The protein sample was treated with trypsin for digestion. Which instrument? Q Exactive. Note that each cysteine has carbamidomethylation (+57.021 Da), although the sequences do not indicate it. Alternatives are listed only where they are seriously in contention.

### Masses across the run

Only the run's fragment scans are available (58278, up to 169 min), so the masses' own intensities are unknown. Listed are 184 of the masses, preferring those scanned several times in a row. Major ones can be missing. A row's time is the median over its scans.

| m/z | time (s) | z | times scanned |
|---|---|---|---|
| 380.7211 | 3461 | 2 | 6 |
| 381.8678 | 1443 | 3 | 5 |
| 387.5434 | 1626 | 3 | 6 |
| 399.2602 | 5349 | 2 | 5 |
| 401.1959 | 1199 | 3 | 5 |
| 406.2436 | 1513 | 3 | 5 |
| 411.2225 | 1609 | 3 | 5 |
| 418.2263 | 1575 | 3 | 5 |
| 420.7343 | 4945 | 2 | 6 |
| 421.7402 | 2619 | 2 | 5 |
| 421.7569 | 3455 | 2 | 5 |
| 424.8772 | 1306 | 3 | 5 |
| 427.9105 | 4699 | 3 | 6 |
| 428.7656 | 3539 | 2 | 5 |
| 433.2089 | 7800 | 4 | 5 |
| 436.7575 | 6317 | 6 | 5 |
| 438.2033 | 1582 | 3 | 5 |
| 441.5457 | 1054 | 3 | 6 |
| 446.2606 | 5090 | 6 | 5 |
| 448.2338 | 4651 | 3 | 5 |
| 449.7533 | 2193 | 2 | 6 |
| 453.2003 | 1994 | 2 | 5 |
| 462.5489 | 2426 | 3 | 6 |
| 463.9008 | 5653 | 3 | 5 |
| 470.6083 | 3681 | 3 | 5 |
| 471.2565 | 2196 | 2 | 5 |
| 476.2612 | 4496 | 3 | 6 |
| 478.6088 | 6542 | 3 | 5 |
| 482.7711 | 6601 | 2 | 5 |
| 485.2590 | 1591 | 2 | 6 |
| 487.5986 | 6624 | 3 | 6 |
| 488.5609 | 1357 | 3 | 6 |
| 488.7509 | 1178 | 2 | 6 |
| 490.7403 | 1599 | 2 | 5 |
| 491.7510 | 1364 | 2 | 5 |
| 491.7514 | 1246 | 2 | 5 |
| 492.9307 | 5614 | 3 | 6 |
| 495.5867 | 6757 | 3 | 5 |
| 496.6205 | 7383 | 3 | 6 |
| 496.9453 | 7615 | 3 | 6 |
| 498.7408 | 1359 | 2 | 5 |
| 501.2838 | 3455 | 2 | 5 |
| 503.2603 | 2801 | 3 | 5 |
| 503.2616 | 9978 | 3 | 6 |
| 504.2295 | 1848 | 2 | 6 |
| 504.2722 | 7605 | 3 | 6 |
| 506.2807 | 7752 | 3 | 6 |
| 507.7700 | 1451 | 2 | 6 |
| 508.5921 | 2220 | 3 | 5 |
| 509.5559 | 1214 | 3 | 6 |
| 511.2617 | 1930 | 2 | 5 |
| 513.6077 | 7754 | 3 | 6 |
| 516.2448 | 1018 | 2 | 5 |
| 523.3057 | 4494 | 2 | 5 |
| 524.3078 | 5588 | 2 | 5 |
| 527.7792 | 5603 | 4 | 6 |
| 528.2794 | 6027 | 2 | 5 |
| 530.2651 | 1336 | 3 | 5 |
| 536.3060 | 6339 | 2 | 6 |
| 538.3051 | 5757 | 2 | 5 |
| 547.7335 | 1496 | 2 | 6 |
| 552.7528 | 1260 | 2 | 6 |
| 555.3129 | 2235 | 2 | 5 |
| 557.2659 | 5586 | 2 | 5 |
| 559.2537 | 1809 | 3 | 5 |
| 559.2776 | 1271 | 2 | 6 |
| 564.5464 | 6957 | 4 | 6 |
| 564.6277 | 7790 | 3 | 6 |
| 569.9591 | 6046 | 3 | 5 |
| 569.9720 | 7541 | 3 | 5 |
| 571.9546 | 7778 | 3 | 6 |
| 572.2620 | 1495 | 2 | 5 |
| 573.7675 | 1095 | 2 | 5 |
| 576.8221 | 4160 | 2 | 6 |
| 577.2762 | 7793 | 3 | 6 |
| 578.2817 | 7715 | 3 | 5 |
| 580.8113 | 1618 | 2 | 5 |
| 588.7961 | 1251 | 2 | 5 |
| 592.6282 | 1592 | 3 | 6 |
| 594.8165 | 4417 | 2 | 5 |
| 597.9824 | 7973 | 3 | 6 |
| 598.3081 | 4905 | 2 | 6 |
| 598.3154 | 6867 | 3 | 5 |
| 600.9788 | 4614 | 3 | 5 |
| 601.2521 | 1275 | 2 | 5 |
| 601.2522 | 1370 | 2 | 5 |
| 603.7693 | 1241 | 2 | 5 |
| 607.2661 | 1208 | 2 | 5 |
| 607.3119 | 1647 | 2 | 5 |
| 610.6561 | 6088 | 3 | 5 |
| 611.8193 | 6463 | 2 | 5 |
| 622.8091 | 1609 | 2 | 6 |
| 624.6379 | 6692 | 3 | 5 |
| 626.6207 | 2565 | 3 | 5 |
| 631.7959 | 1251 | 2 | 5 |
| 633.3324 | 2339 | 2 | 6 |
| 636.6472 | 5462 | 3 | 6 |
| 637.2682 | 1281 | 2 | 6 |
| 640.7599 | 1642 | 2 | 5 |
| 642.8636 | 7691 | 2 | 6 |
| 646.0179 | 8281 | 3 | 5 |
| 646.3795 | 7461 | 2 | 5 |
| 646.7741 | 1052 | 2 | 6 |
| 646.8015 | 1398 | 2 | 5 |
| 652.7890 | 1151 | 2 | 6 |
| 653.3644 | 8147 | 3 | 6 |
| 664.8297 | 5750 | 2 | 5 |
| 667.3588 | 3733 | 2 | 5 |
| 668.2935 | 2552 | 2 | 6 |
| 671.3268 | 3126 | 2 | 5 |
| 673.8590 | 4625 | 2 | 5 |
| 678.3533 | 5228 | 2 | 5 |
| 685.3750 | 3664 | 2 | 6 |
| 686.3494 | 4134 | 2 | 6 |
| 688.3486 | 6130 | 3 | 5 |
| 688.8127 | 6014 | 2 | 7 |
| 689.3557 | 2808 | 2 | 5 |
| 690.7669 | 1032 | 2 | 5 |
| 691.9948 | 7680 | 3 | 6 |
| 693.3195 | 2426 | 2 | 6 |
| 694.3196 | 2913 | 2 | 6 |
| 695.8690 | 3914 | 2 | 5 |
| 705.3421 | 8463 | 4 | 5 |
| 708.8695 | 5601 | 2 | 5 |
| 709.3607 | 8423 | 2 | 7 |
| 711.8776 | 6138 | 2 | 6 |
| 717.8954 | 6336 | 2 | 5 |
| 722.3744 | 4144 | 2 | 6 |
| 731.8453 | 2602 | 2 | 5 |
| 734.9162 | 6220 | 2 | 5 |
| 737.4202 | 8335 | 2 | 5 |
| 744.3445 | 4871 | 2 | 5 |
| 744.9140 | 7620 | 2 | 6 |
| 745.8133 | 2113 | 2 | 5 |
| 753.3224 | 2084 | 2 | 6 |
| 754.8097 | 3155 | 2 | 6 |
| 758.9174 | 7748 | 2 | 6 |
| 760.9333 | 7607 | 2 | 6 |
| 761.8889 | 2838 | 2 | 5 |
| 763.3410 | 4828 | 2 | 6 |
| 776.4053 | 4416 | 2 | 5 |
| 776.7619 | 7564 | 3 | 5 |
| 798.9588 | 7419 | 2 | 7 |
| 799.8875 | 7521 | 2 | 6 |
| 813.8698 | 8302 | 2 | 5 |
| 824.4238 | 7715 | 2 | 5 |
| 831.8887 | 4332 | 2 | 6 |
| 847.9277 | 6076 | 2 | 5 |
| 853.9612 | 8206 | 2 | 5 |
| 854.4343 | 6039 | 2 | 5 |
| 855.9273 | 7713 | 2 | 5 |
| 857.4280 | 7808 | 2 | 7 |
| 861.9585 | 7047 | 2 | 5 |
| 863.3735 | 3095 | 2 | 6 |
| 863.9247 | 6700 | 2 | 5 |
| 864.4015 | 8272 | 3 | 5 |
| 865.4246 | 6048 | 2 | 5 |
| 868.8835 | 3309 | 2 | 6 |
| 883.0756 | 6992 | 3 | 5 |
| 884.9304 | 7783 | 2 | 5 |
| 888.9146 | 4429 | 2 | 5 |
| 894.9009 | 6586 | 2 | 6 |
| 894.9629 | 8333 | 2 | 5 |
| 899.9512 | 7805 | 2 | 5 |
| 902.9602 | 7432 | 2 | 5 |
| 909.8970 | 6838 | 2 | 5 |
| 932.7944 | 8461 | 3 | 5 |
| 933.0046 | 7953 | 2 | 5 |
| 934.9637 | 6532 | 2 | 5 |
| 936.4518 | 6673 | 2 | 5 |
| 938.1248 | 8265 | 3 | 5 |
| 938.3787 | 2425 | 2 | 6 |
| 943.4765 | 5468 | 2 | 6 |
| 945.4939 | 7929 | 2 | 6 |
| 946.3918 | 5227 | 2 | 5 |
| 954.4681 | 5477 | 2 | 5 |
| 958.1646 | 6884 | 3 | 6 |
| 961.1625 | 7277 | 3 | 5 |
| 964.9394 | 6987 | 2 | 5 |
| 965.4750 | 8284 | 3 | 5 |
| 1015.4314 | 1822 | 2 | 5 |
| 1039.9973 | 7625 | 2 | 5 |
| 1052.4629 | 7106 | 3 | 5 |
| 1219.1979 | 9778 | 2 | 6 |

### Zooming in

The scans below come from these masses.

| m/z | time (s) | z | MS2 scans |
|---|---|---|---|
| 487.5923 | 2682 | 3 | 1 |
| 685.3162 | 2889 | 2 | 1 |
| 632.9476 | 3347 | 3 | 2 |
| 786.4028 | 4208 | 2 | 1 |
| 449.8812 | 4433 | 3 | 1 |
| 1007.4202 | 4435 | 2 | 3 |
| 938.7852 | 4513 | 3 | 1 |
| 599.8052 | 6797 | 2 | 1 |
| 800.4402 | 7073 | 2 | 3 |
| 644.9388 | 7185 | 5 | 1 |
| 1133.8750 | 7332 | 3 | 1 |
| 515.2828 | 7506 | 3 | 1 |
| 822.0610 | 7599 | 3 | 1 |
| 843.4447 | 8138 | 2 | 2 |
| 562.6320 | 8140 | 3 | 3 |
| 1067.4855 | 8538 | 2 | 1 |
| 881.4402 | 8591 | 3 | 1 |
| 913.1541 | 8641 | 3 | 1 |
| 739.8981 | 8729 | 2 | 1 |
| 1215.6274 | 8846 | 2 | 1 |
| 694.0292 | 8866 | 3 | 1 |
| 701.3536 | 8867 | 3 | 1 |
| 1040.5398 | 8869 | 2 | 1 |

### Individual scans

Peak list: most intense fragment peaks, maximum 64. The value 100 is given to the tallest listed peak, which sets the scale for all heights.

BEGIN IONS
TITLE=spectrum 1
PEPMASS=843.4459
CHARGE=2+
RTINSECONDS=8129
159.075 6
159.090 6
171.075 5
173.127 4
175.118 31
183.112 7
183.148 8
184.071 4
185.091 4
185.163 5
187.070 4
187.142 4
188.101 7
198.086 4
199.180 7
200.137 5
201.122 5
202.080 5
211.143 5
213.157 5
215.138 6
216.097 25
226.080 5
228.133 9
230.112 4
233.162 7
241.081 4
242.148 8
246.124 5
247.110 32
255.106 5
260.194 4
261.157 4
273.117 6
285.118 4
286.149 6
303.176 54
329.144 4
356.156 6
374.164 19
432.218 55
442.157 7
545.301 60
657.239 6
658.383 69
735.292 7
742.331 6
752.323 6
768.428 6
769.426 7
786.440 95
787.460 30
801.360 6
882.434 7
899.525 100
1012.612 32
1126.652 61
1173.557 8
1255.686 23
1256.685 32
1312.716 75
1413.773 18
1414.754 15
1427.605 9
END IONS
Matches:
- ASNTGENLLQLLEQR, 99%
Peak identities:
159.075	b2
175.118	y1
184.071	int. SN-H2O
187.070	int. GE
188.101	int. NT-CO
198.086	int. NT-H2O
200.137	int. NL-CO
202.080	int. SN
216.097	int. NT
228.133	int. NL
242.148	int. LQ
255.106	b3-H2O
273.117	b3
286.149	y2-NH3
303.176	y2
356.156	b4-H2O
374.164	b4
432.218	y3
545.301	y4
657.239	b7-NH3
658.383	y5
768.428	y6-H2O
786.440	y6
882.434	b9-H2O
899.525	y7
1012.612	y8
1126.652	y9
1255.686	y10
1256.685	y10 isotope
1312.716	y11
1413.773	y12

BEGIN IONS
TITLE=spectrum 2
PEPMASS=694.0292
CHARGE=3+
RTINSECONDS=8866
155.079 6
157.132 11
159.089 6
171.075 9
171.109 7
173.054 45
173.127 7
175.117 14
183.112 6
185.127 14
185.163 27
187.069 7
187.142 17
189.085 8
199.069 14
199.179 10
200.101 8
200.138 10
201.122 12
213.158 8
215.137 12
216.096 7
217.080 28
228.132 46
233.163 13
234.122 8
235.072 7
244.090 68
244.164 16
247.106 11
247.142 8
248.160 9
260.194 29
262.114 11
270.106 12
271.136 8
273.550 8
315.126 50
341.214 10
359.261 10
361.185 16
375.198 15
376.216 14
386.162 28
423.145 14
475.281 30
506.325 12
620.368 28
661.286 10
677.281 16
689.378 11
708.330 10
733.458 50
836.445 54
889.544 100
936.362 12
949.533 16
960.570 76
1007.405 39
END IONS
Matches:
- DGAAAQYGSDAIAGVLNFVLK, 99%
Peak identities:
157.132	int. AI-CO
173.054	b2
185.127	int. AI
185.163	int. VL-CO
187.069	int. DA
200.101	int. AQ
200.138	int. LN-CO
213.158	int. VL
216.096	a3
228.132	int. LN
234.122	int. NF-CO
244.090	b3
247.142	int. FV
260.194	y2
262.114	int. NF
271.136	int. AAQ
315.126	b4
341.214	int. IAGV
359.261	y3
361.185	int. NFV
375.198	int. LNF
386.162	b5
423.145	int. YGSD
506.325	y4
620.368	y5
677.281	b7
733.458	y6
889.544	y8
936.362	b10
960.570	y9
1007.405	b11

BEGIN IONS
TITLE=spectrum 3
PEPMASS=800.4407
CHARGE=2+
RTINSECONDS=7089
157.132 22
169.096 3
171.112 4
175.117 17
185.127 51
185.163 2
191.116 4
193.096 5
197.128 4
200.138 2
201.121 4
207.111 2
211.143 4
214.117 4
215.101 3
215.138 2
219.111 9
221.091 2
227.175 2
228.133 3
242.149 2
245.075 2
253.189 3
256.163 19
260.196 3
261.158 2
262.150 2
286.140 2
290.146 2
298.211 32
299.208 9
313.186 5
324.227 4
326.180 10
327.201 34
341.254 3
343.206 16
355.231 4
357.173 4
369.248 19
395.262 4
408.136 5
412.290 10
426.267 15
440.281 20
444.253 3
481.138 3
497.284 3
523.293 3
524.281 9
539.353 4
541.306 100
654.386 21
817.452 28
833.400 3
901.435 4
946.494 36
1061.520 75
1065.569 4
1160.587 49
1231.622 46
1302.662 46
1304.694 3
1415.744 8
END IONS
Matches:
- ALIAAVDEYIPTPAR, 99%
Peak identities:
157.132	a2
169.096	int. PA
171.112	int. AV
175.117	y1
185.127	b2
211.143	int. IP
215.101	int. VD
227.175	int. LI
242.149	int. AAV
245.075	int. DE
256.163	int. IAA
286.140	int. AVD
298.211	b3
326.180	y3-NH3
341.254	a4
343.206	y3
355.231	int. IAAV
357.173	int. AAVD
369.248	b4
408.136	int. DEY
412.290	a5
440.281	b5
444.253	y4
523.293	y5-H2O
524.281	y5-NH3
539.353	b6
541.306	y5
817.452	y7
1061.520	y9
1160.587	y10
1231.622	y11
1302.662	y12
1415.744	y13

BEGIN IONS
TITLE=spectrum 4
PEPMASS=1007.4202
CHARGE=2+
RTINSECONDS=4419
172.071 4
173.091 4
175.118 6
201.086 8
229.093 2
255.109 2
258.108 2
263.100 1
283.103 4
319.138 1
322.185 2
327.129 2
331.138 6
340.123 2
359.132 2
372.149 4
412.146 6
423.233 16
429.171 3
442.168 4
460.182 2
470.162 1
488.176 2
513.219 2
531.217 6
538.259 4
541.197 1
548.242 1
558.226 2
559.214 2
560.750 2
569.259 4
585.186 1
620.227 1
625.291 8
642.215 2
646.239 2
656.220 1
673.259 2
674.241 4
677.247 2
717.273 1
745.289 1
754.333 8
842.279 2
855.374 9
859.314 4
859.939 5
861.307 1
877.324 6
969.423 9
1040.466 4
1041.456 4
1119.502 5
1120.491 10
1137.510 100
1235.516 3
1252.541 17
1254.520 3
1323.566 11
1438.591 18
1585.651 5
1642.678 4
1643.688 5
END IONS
Matches:
- AEGNGFDADPANTESDTFR, 99%
Peak identities:
172.071	int. GN
173.091	a2
175.118	y1
201.086	b2
229.093	int. GNG
258.108	b3
263.100	int. FD
319.138	int. NGF
322.185	y2
372.149	b4
412.146	b5-NH3
423.233	y3
429.171	b5
538.259	y4
558.226	b6-H2O
559.214	b6-NH3
560.750	y10-NH3(2+)
569.259	y10(2+)
625.291	y5
673.259	b7-H2O
674.241	b7-NH3
754.333	y6
855.374	y7
859.314	b9-H2O
877.324	b9
969.423	y8
1040.466	y9
1119.502	y10-H2O
1120.491	y10-NH3
1137.510	y10
1235.516	y11-NH3
1252.541	y11
1323.566	y12
1438.591	y13
1585.651	y14
1642.678	y15
1643.688	y15 isotope

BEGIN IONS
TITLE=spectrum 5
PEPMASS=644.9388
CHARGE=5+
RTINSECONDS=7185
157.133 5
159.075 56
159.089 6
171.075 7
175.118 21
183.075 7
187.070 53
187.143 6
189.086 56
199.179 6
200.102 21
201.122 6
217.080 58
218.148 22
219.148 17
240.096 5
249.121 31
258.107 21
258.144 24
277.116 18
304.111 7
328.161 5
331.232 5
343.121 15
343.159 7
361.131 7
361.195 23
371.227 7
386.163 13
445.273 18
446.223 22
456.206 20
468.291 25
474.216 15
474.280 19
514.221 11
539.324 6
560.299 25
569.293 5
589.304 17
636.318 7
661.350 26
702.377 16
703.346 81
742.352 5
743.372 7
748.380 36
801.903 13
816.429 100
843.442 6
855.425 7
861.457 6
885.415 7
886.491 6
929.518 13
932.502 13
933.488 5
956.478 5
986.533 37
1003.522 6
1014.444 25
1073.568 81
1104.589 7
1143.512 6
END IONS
Matches:
- DAAQQAGIFHHLITLPTYHTAALSTDNLAK via the M+2 peak, 99%
Peak identities:
159.075	a2
187.070	b2
201.122	y2-NH3
218.148	y2
240.096	b3-H2O
258.107	b3
304.111	int. STD
328.161	int. AQQ
331.232	y3
343.159	int. DNL
386.163	b4
445.273	y4
514.221	b5
560.299	y5
636.318	b12-H2O(2+)
661.350	y6
743.372	b14-H2O(2+)
748.380	y7
801.903	y15(2+)
843.442	y8-H2O
861.457	y8
932.502	y9
1104.589	y11

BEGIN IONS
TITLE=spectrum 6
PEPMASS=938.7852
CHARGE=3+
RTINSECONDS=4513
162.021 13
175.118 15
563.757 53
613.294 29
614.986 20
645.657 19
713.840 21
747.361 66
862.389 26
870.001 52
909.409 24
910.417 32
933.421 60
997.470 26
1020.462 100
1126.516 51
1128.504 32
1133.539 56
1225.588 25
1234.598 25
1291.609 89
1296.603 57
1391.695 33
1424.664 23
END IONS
Matches:
- AAARPVNDSDEVAQVGTISAN[Deamidated]GESEIGR, 90%
Peak identities:
175.118	y1
563.757	b11(2+)
613.294	b12(2+)
747.361	y7
862.389	y8
933.421	y9
997.470	b10
1020.462	y10
1126.516	b11
1133.539	y11
1225.588	b12
1234.598	y12
1291.609	y13
1296.603	b13
1424.664	b14

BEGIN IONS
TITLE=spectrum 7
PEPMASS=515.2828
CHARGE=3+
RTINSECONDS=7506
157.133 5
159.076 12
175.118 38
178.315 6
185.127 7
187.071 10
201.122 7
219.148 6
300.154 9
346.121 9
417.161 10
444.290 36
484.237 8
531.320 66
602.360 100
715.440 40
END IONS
Matches:
- ADITEDALIASGLVR, 99%
Peak identities:
157.133	int. AL-CO
159.076	a2
175.118	y1
185.127	int. AL
187.071	b2
300.154	b3
346.121	int. TED
417.161	int. TEDA
444.290	y4
531.320	y5
602.360	y6
715.440	y7

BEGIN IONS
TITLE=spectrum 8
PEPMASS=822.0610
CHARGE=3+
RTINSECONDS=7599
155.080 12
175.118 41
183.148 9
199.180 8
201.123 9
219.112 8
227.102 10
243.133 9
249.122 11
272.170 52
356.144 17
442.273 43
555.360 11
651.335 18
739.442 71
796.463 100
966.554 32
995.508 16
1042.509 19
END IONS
Matches:
- FDGFAVAGCSPEEMGIGPSIAVPR, 90%
Peak identities:
155.080	int. GP
175.118	y1
201.123	int. SI
219.112	int. FA
227.102	int. PE
272.170	y2
356.144	int. PEE
442.273	y4
555.360	y5
739.442	y7
796.463	y8

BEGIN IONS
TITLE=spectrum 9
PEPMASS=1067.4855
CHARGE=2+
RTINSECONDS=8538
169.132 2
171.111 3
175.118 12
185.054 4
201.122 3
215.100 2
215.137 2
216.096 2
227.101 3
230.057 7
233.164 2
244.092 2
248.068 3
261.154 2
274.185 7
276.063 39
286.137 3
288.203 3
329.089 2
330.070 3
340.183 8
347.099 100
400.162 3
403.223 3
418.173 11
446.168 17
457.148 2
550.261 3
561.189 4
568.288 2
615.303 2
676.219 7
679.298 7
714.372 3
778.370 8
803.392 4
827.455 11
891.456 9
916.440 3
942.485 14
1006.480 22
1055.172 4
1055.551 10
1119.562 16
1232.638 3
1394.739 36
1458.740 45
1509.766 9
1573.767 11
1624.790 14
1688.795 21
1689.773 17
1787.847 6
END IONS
Matches:
- CDAVDDPELIDLVEM[Oxidation]EVR, 99%
Peak identities:
171.111	int. AV
175.118	y1
215.100	int. VD
227.101	int. PE
248.068	a2
274.185	y2
276.063	b2
286.137	int. DAV
329.089	b3-H2O
340.183	int. PEL
347.099	b3
403.223	y3
418.173	a4
446.168	b4
550.261	y4
561.189	b5
615.303	y5-CH4SO
676.219	b6
679.298	y5
714.372	y6-CH4SO
778.370	y6
827.455	y7-CH4SO
891.456	y7
942.485	y8-CH4SO
1006.480	y8
1119.562	y9
1232.638	y10
1394.739	y12-CH4SO
1458.740	y12
1509.766	y13-CH4SO
1573.767	y13
1624.790	y14-CH4SO
1688.795	y14
1787.847	y15

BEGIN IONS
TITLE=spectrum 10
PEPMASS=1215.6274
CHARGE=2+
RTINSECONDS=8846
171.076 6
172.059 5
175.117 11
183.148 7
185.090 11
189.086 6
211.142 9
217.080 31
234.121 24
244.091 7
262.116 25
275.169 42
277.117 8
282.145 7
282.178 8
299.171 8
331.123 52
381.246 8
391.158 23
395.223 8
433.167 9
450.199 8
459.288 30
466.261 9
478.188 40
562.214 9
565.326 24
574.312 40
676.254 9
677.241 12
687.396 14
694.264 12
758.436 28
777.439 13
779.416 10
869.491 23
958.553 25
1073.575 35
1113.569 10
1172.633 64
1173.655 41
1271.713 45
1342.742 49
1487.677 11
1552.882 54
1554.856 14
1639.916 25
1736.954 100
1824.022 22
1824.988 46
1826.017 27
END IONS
Matches:
- SENFESPSPLAVVDSIAIDAIGAK, 99%
Peak identities:
183.148	int. PL-CO
185.090	int. SP
189.086	a2
211.142	int. PL
217.080	b2
234.121	int. NF-CO
244.091	int. EN
262.116	int. NF
275.169	y3
277.117	int. FE
282.178	int. PLA
331.123	b3
381.246	int. PLAV
391.158	int. ENF
395.223	int. PSPL
459.288	y5
466.261	int. PSPLA
478.188	b4
565.326	int. PSPLAV
574.312	y6
676.254	b6-H2O
677.241	b6-NH3
687.396	y7
694.264	b6
758.436	y8
958.553	y10
1073.575	y11
1172.633	y12
1271.713	y13
1342.742	y14
1552.882	y16
1639.916	y17
1736.954	y18

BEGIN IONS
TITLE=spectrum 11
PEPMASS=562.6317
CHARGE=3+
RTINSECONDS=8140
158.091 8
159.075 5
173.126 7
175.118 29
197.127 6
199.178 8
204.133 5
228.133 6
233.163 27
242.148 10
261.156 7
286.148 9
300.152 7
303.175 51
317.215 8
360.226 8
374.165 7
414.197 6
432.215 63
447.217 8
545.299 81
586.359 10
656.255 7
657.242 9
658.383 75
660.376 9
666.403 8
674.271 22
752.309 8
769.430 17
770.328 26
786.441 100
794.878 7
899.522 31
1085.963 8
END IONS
The same neutral mass as scan 1, in a different charge state and at about the same time. Recurring here: scan 1's b4, y1, y2, y3, y4, y5, y6 and y7.
Matches:
- ASNTGENLLQLLEQR, 99%
Peak identities:
158.091	y1-NH3
159.075	b2
175.118	y1
228.133	int. NL
242.148	int. LQ
286.148	y2-NH3
303.175	y2
374.165	b4
414.197	int. GENL
432.215	y3
545.299	y4
656.255	b7-H2O
657.242	b7-NH3
658.383	y5
674.271	b7
770.328	b8-NH3
786.441	y6
899.522	y7

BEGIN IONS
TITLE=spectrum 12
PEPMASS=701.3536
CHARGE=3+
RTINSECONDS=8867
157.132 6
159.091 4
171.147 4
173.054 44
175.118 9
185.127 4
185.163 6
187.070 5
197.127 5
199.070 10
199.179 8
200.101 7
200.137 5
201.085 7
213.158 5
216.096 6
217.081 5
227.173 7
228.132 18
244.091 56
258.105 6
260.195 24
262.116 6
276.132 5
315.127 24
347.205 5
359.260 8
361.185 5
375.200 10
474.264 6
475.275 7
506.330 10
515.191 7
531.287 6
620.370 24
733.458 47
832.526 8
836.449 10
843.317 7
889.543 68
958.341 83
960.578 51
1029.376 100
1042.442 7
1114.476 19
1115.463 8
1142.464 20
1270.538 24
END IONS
Compared with scan 2, this peptide measures about 21.97 Da heavier. Shared peaks include that scan's b4, y2, y3, y4, y5, y6, y8 and y9. Moved by the same mass: scan 2's b10 to 958.341, b11 to 1029.376.
Matches:
- DGAAAQYGSDAIAGVLNFVLK with a sodium ion in place of a proton (+21.982 Da) (unlocalised), 90%
Peak identities:
157.132	int. AI-CO
173.054	b2
185.127	int. AI
185.163	int. VL-CO
200.101	int. AQ
200.137	int. LN-CO
213.158	int. VL
216.096	a3
228.132	int. LN
244.091	b3
260.195	y2
262.116	int. NF
315.127	b4
359.260	y3
361.185	int. NFV
375.200	int. LNF
474.264	int. VLNF
506.330	y4
620.370	y5
733.458	y6
832.526	y7
889.543	y8
958.341	b10
960.578	y9
1029.376	b11
1114.476	a12
1142.464	b12
1270.538	b14

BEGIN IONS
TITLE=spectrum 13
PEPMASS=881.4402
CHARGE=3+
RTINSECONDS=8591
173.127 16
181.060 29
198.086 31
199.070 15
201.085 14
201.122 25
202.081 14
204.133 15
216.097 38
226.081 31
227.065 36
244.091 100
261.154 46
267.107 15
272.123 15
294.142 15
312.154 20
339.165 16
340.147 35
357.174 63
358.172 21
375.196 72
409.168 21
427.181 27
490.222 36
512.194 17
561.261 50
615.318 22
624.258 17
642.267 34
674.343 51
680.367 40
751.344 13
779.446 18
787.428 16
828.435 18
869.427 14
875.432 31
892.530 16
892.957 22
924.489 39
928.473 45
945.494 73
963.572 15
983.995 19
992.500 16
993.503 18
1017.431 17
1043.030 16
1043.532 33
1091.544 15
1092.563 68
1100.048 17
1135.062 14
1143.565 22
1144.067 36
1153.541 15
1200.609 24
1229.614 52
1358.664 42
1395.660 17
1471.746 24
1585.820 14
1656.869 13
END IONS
Matches:
- QDLSNTQAEALIEHFGTILADNGGK, 99%
Peak identities:
173.127	int. LS-CO
201.085	int. AE
201.122	int. LS
202.081	int. SN
204.133	y2
216.097	a2
226.081	b2-H2O
227.065	b2-NH3
244.091	b2
261.154	y3
267.107	int. EH
272.123	int. AEA
339.165	b3-H2O
340.147	b3-NH3
357.174	b3
358.172	y4-NH3
375.196	y4
427.181	b4-NH3
490.222	y5
561.261	y6
615.318	y12(2+)
642.267	b6-NH3
674.343	y7
787.428	y8
828.435	y16(2+)
875.432	precursor-H2O(3+)
892.957	y17(2+)
928.473	y18(2+)
945.494	y10
983.995	y19-NH3(2+)
992.500	y19(2+)
1043.030	y20(2+)
1043.532	y20(2+) isotope
1091.544	y21-NH3(2+)
1092.563	y11
1100.048	y21(2+)
1135.062	y22-NH3(2+)
1143.565	y22(2+)
1144.067	y22(2+) isotope
1153.541	b11-H2O
1229.614	y12
1358.664	y13
1395.660	b13-H2O
1471.746	y14

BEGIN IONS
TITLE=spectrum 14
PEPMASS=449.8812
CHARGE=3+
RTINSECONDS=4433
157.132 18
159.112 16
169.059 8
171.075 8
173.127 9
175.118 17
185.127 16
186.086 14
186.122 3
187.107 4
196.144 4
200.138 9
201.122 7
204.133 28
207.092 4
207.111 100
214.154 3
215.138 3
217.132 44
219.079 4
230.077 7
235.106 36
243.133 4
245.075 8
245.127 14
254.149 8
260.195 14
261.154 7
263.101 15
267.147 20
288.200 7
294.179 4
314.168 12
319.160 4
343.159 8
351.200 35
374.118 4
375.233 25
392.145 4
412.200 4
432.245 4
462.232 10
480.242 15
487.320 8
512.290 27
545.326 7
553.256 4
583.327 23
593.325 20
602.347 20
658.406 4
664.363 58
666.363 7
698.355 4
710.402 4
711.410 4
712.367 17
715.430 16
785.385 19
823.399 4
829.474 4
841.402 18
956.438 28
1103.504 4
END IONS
Matches:
- PFFDEEAHSIR, 99%
Peak identities:
175.118	y1
217.132	a2
245.127	b2
288.200	y2
374.118	int. DEE
375.233	y3
392.145	int. FDE
412.200	y7-H2O(2+)
512.290	y4
583.327	y5
712.367	y6
823.399	y7-H2O
841.402	y7
956.438	y8
1103.504	y9

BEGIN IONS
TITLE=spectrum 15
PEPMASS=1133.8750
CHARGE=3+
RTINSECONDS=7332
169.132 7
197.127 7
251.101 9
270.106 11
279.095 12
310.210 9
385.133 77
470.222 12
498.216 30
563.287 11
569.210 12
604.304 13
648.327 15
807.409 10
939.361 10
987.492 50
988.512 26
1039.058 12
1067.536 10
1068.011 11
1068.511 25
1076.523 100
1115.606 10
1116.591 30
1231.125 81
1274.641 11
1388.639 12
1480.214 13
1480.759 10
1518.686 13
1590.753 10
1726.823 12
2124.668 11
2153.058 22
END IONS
Matches:
- YDYPGDDIPVIPGSALHAMNGTQPEIGESSIR, 60%
Peak identities:
169.132	int. PV-CO
197.127	int. PV
251.101	a2
270.106	int. PGD
279.095	b2
310.210	int. IPV
385.133	int. PGDD
498.216	int. PGDDI
563.287	int. PGSALH
648.327	y6
939.361	b8
987.492	y9
1067.536	y21-H2O(2+)
1068.011	y21-NH3(2+)
1068.511	y21-NH3(2+) isotope
1076.523	y21(2+)
1231.125	y24(2+)
1518.686	y14
1726.823	y16

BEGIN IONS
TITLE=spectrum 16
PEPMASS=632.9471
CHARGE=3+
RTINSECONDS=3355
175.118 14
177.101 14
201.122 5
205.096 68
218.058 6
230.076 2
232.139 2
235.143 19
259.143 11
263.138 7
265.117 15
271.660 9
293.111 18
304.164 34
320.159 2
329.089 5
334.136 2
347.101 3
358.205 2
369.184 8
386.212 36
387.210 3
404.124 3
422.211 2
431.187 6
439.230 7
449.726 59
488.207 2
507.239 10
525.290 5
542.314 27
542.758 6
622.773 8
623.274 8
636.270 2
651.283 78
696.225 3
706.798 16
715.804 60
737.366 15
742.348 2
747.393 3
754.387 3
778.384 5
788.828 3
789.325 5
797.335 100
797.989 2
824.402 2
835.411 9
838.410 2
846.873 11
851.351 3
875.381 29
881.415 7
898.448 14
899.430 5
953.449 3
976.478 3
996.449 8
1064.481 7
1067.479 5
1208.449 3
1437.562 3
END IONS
Matches:
- FGVYEGCADGSPDRPGGR, 99%
Peak identities:
175.118	y1
177.101	a2
205.096	b2
218.058	int. GC
232.139	y2
235.143	int. VY-CO
263.138	int. VY
265.117	int. YE-CO
271.660	y5(2+)
293.111	int. YE
304.164	b3
320.159	int. GVY
329.089	int. EGC-H2O
347.101	int. EGC
369.184	y4-NH3
386.212	y4
404.124	int. GCAD
449.726	y9(2+)
507.239	y10(2+)
525.290	y5-NH3
542.314	y5
542.758	y11(2+)
622.773	y12(2+)
623.274	y12(2+) isotope
651.283	y13(2+)
706.798	y14-H2O(2+)
715.804	y14(2+)
737.366	y7-NH3
754.387	y7
788.828	y15-NH3(2+)
797.335	y15(2+)
824.402	y8-NH3
846.873	y16(2+)
875.381	y17(2+)
881.415	y9-NH3
898.448	y9
996.449	y10-NH3
1067.479	y11-NH3

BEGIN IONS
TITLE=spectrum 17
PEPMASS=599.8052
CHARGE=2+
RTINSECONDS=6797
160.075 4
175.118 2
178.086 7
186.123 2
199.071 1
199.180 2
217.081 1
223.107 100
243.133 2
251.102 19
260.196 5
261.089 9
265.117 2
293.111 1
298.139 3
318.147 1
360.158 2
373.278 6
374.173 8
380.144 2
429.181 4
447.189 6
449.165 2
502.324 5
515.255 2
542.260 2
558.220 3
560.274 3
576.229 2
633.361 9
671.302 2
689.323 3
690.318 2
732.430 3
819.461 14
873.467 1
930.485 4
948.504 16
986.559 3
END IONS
Matches:
- SYESVMELIK, 99%
Peak identities:
199.071	int. ES-H2O
217.081	int. ES
223.107	a2
243.133	int. EL
251.102	b2
260.196	y2
261.089	int. ME
265.117	int. YE-CO
293.111	int. YE
318.147	int. SVM
360.158	int. VME
373.278	y3
374.173	int. MEL
380.144	b3
447.189	int. ESVM
449.165	b4-H2O
502.324	y4
633.361	y5
732.430	y6
819.461	y7
930.485	y8-H2O
948.504	y8

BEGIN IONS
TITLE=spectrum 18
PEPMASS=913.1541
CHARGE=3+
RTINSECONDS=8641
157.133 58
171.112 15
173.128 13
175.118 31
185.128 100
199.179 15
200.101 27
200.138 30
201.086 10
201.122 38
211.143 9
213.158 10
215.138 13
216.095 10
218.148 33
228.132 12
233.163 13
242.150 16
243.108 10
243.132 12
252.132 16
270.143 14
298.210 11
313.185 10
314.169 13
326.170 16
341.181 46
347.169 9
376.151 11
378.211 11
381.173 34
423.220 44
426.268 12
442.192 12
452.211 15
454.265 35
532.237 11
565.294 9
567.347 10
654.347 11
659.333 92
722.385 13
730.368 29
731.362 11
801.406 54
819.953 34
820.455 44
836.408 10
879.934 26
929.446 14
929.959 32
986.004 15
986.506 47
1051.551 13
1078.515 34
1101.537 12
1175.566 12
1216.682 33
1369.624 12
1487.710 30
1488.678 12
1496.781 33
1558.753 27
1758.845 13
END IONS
Matches:
- LAEPTAALIVSLAGDYTHIAAPGTADAK, 90%
Peak identities:
157.133	a2
185.128	b2
200.138	y2-H2O
201.122	y2-NH3
218.148	y2
242.150	int. LAG
252.132	int. PTA-H2O
270.143	int. PTA
298.210	int. ALI
314.169	b3
341.181	int. PTAA
442.192	int. PGTAD
454.265	int. PTAAL
565.294	b6-H2O
567.347	int. PTAALI
654.347	b7
659.333	y7
730.368	y8
801.406	y9
836.408	y17(2+)
879.934	y18(2+)
986.004	y20(2+)
1051.551	y11
1487.710	y15
1558.753	y16
1758.845	y18

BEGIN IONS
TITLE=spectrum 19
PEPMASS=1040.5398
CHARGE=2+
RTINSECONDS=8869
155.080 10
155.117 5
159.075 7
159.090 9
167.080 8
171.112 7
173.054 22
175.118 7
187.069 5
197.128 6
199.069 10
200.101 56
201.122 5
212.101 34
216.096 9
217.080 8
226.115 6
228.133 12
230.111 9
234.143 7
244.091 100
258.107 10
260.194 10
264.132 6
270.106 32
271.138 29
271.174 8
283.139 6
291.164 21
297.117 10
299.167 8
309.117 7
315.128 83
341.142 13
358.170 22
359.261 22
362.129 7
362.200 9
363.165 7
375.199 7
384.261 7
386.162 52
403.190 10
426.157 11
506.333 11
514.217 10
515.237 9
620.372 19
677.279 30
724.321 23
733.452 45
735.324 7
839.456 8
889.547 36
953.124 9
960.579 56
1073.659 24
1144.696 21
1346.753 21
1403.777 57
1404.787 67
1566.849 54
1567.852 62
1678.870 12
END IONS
Same neutral mass as scan 2, at another charge and at about the same time. Recurring here: scan 2's b7, y2, y3, y4, y5, y6, y8 and y9.
Matches:
- DGAAAQYGSDAIAGVLNFVLK, 99%
Peak identities:
159.075	int. DA-CO
173.054	b2
187.069	int. DA
200.101	int. AQ
216.096	a3
228.133	int. LN
244.091	b3
260.194	y2
271.138	int. AAQ
297.117	b4-H2O
315.128	b4
358.170	a5
359.261	y3
363.165	int. AQY
375.199	int. LNF
386.162	b5
506.333	y4
514.217	b6
620.372	y5
677.279	b7
733.452	y6
889.547	y8
960.579	y9
1073.659	y10
1144.696	y11
1346.753	y13
1403.777	y14
1404.787	y14 isotope
1566.849	y15
1567.852	y15 isotope

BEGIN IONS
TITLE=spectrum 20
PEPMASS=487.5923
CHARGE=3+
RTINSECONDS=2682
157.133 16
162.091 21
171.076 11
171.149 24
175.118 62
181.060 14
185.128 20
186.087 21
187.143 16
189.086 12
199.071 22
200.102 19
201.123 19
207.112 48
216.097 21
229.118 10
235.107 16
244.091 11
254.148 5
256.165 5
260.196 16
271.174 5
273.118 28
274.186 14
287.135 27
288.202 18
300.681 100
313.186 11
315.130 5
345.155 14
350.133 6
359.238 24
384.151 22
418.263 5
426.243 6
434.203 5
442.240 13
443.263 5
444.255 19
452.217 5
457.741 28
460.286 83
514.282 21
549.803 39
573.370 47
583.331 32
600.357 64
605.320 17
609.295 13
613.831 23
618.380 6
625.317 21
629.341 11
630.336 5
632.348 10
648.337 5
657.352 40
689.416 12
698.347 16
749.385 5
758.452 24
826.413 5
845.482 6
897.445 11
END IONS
Matches:
- FSQALAQDPATRR, 99%
Peak identities:
157.133	int. AL-CO
175.118	y1
185.128	int. AL
200.102	int. QA
207.112	a2
216.097	int. SQ
235.107	b2
244.091	int. QD
256.165	int. ALA
287.135	int. SQA
300.681	y5(2+)
313.186	int. QAL
315.130	int. AQD
345.155	b3-H2O
426.243	int. PATR
434.203	b4
457.741	y8(2+)
514.282	y9(2+)
549.803	y10(2+)
583.331	y5-NH3
600.357	y5
605.320	y11-NH3(2+)
613.831	y11(2+)
648.337	y12-H2O(2+)
657.352	y12(2+)
826.413	y7-NH3
897.445	y8-NH3

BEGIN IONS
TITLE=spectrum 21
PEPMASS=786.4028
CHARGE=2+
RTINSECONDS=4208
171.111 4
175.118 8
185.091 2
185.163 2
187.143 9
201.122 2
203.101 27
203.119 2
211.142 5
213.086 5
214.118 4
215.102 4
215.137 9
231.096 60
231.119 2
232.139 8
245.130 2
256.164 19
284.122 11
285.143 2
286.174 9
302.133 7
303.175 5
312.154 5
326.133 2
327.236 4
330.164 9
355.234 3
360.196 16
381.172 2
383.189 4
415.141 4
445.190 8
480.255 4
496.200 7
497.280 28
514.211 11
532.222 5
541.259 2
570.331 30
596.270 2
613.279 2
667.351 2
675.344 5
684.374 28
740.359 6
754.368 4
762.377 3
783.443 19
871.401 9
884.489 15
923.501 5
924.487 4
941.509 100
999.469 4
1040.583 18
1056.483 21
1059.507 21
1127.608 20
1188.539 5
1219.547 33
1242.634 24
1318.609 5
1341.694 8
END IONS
Matches:
- TEVDSVGTVNPIGAGR, 99%
Peak identities:
171.111	int. IG
175.118	y1
201.122	int. TV
203.101	a2
211.142	int. PI
213.086	b2-H2O
214.118	int. VN
215.102	int. VD
231.096	b2
232.139	y2
284.122	int. VDS-H2O
302.133	int. VDS
303.175	y3
312.154	b3-H2O
330.164	b3
360.196	y4
445.190	b4
514.211	b5-H2O
532.222	b5
570.331	y6
613.279	b6-H2O
667.351	y7-NH3
684.374	y7
783.443	y8
884.489	y9
923.501	y10-H2O
924.487	y10-NH3
941.509	y10
1040.583	y11
1127.608	y12
1242.634	y13
1341.694	y14
Likely also present: AALVYGQMNEPPGAR/2 at m/z 787.39, with b3 256.164, b4 355.234, y5 497.280, y7 740.359, y8 871.401, y10 1056.483, y11 1219.547, y12 1318.609

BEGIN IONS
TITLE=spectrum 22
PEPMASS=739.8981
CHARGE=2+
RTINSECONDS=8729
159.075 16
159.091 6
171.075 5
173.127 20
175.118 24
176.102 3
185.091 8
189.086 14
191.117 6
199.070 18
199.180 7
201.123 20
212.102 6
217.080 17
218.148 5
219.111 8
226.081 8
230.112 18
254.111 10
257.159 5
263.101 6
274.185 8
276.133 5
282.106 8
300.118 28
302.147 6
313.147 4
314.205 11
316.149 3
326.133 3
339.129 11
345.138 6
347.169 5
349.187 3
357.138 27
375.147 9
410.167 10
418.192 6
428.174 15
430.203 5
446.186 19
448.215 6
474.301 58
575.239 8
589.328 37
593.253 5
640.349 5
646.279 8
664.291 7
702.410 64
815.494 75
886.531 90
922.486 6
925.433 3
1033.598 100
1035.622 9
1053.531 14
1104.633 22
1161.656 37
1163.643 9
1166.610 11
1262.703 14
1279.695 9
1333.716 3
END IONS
Matches:
- DTTGAFALIDSLVR, 99%
Peak identities:
159.075	int. TG
173.127	int. SL-CO
175.118	y1
189.086	a2
191.117	int. AF-CO
199.070	b2-H2O
201.123	int. SL
212.102	int. TGA-H2O
217.080	b2
219.111	int. AF
230.112	int. TGA
257.159	y2-NH3
274.185	y2
276.133	int. GAF
300.118	b3-H2O
316.149	int. IDS
347.169	int. GAFA
357.138	b4-H2O
375.147	b4
418.192	a5
428.174	b5-H2O
446.186	b5
474.301	y4
575.239	b6-H2O
589.328	y5
593.253	b6
646.279	b7-H2O
664.291	b7
702.410	y6
815.494	y7
886.531	y8
1033.598	y9
1104.633	y10
1161.656	y11
1262.703	y12

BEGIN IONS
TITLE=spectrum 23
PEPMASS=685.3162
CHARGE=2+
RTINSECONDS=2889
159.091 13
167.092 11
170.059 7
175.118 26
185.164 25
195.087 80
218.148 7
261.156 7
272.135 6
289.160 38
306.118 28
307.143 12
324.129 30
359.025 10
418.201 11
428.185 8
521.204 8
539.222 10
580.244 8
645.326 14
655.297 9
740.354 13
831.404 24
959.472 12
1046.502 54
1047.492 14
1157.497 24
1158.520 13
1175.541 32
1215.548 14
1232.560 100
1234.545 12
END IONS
Matches:
- HGESQWNIENR, 99%
Peak identities:
159.091	imm(W)
167.092	a2
175.118	y1
195.087	b2
272.135	y2-NH3
289.160	y2
306.118	b3-H2O
324.129	b3
418.201	y3
521.204	b5-H2O
539.222	b5
645.326	y5
831.404	y6
959.472	y7
1046.502	y8
1158.520	y9-NH3
1175.541	y9
1215.548	y10-NH3
1232.560	y10

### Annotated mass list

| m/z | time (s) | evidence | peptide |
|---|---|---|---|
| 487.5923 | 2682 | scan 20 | FSQALAQDPATRR |
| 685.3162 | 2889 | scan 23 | HGESQWNIENR |
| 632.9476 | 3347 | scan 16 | FGVYEGCADGSPDRPGGR |
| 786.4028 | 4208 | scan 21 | TEVDSVGTVNPIGAGR |
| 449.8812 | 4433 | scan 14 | PFFDEEAHSIR |
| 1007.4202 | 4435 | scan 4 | AEGNGFDADPANTESDTFR |
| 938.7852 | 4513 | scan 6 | AAARPVNDSDEVAQVGTISAN[Deamidated]GESEIGR |
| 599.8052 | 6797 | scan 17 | SYESVMELIK |
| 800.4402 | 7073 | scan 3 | ALIAAVDEYIPTPAR |
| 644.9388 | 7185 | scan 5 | DAAQQAGIFHHLITLPTYHTAALSTDNLAK via the M+2 peak |
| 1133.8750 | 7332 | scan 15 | YDYPGDDIPVIPGSALHAMNGTQPEIGESSIR (uncertain) |
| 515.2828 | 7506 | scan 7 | ADITEDALIASGLVR |
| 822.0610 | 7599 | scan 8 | FDGFAVAGCSPEEMGIGPSIAVPR |
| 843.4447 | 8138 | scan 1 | ASNTGENLLQLLEQR |
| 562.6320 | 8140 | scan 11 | ASNTGENLLQLLEQR |
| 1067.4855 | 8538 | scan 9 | CDAVDDPELIDLVEM[Oxidation]EVR |
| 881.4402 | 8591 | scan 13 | QDLSNTQAEALIEHFGTILADNGGK |
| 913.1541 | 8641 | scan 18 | LAEPTAALIVSLAGDYTHIAAPGTADAK |
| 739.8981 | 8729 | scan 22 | DTTGAFALIDSLVR |
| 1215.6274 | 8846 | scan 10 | SENFESPSPLAVVDSIAIDAIGAK |
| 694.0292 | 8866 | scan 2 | DGAAAQYGSDAIAGVLNFVLK |
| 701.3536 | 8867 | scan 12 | DGAAAQYGSDAIAGVLNFVLK and a sodium ion in place of a proton (+21.982 Da), position not fixed by the fragments |
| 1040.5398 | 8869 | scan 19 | DGAAAQYGSDAIAGVLNFVLK |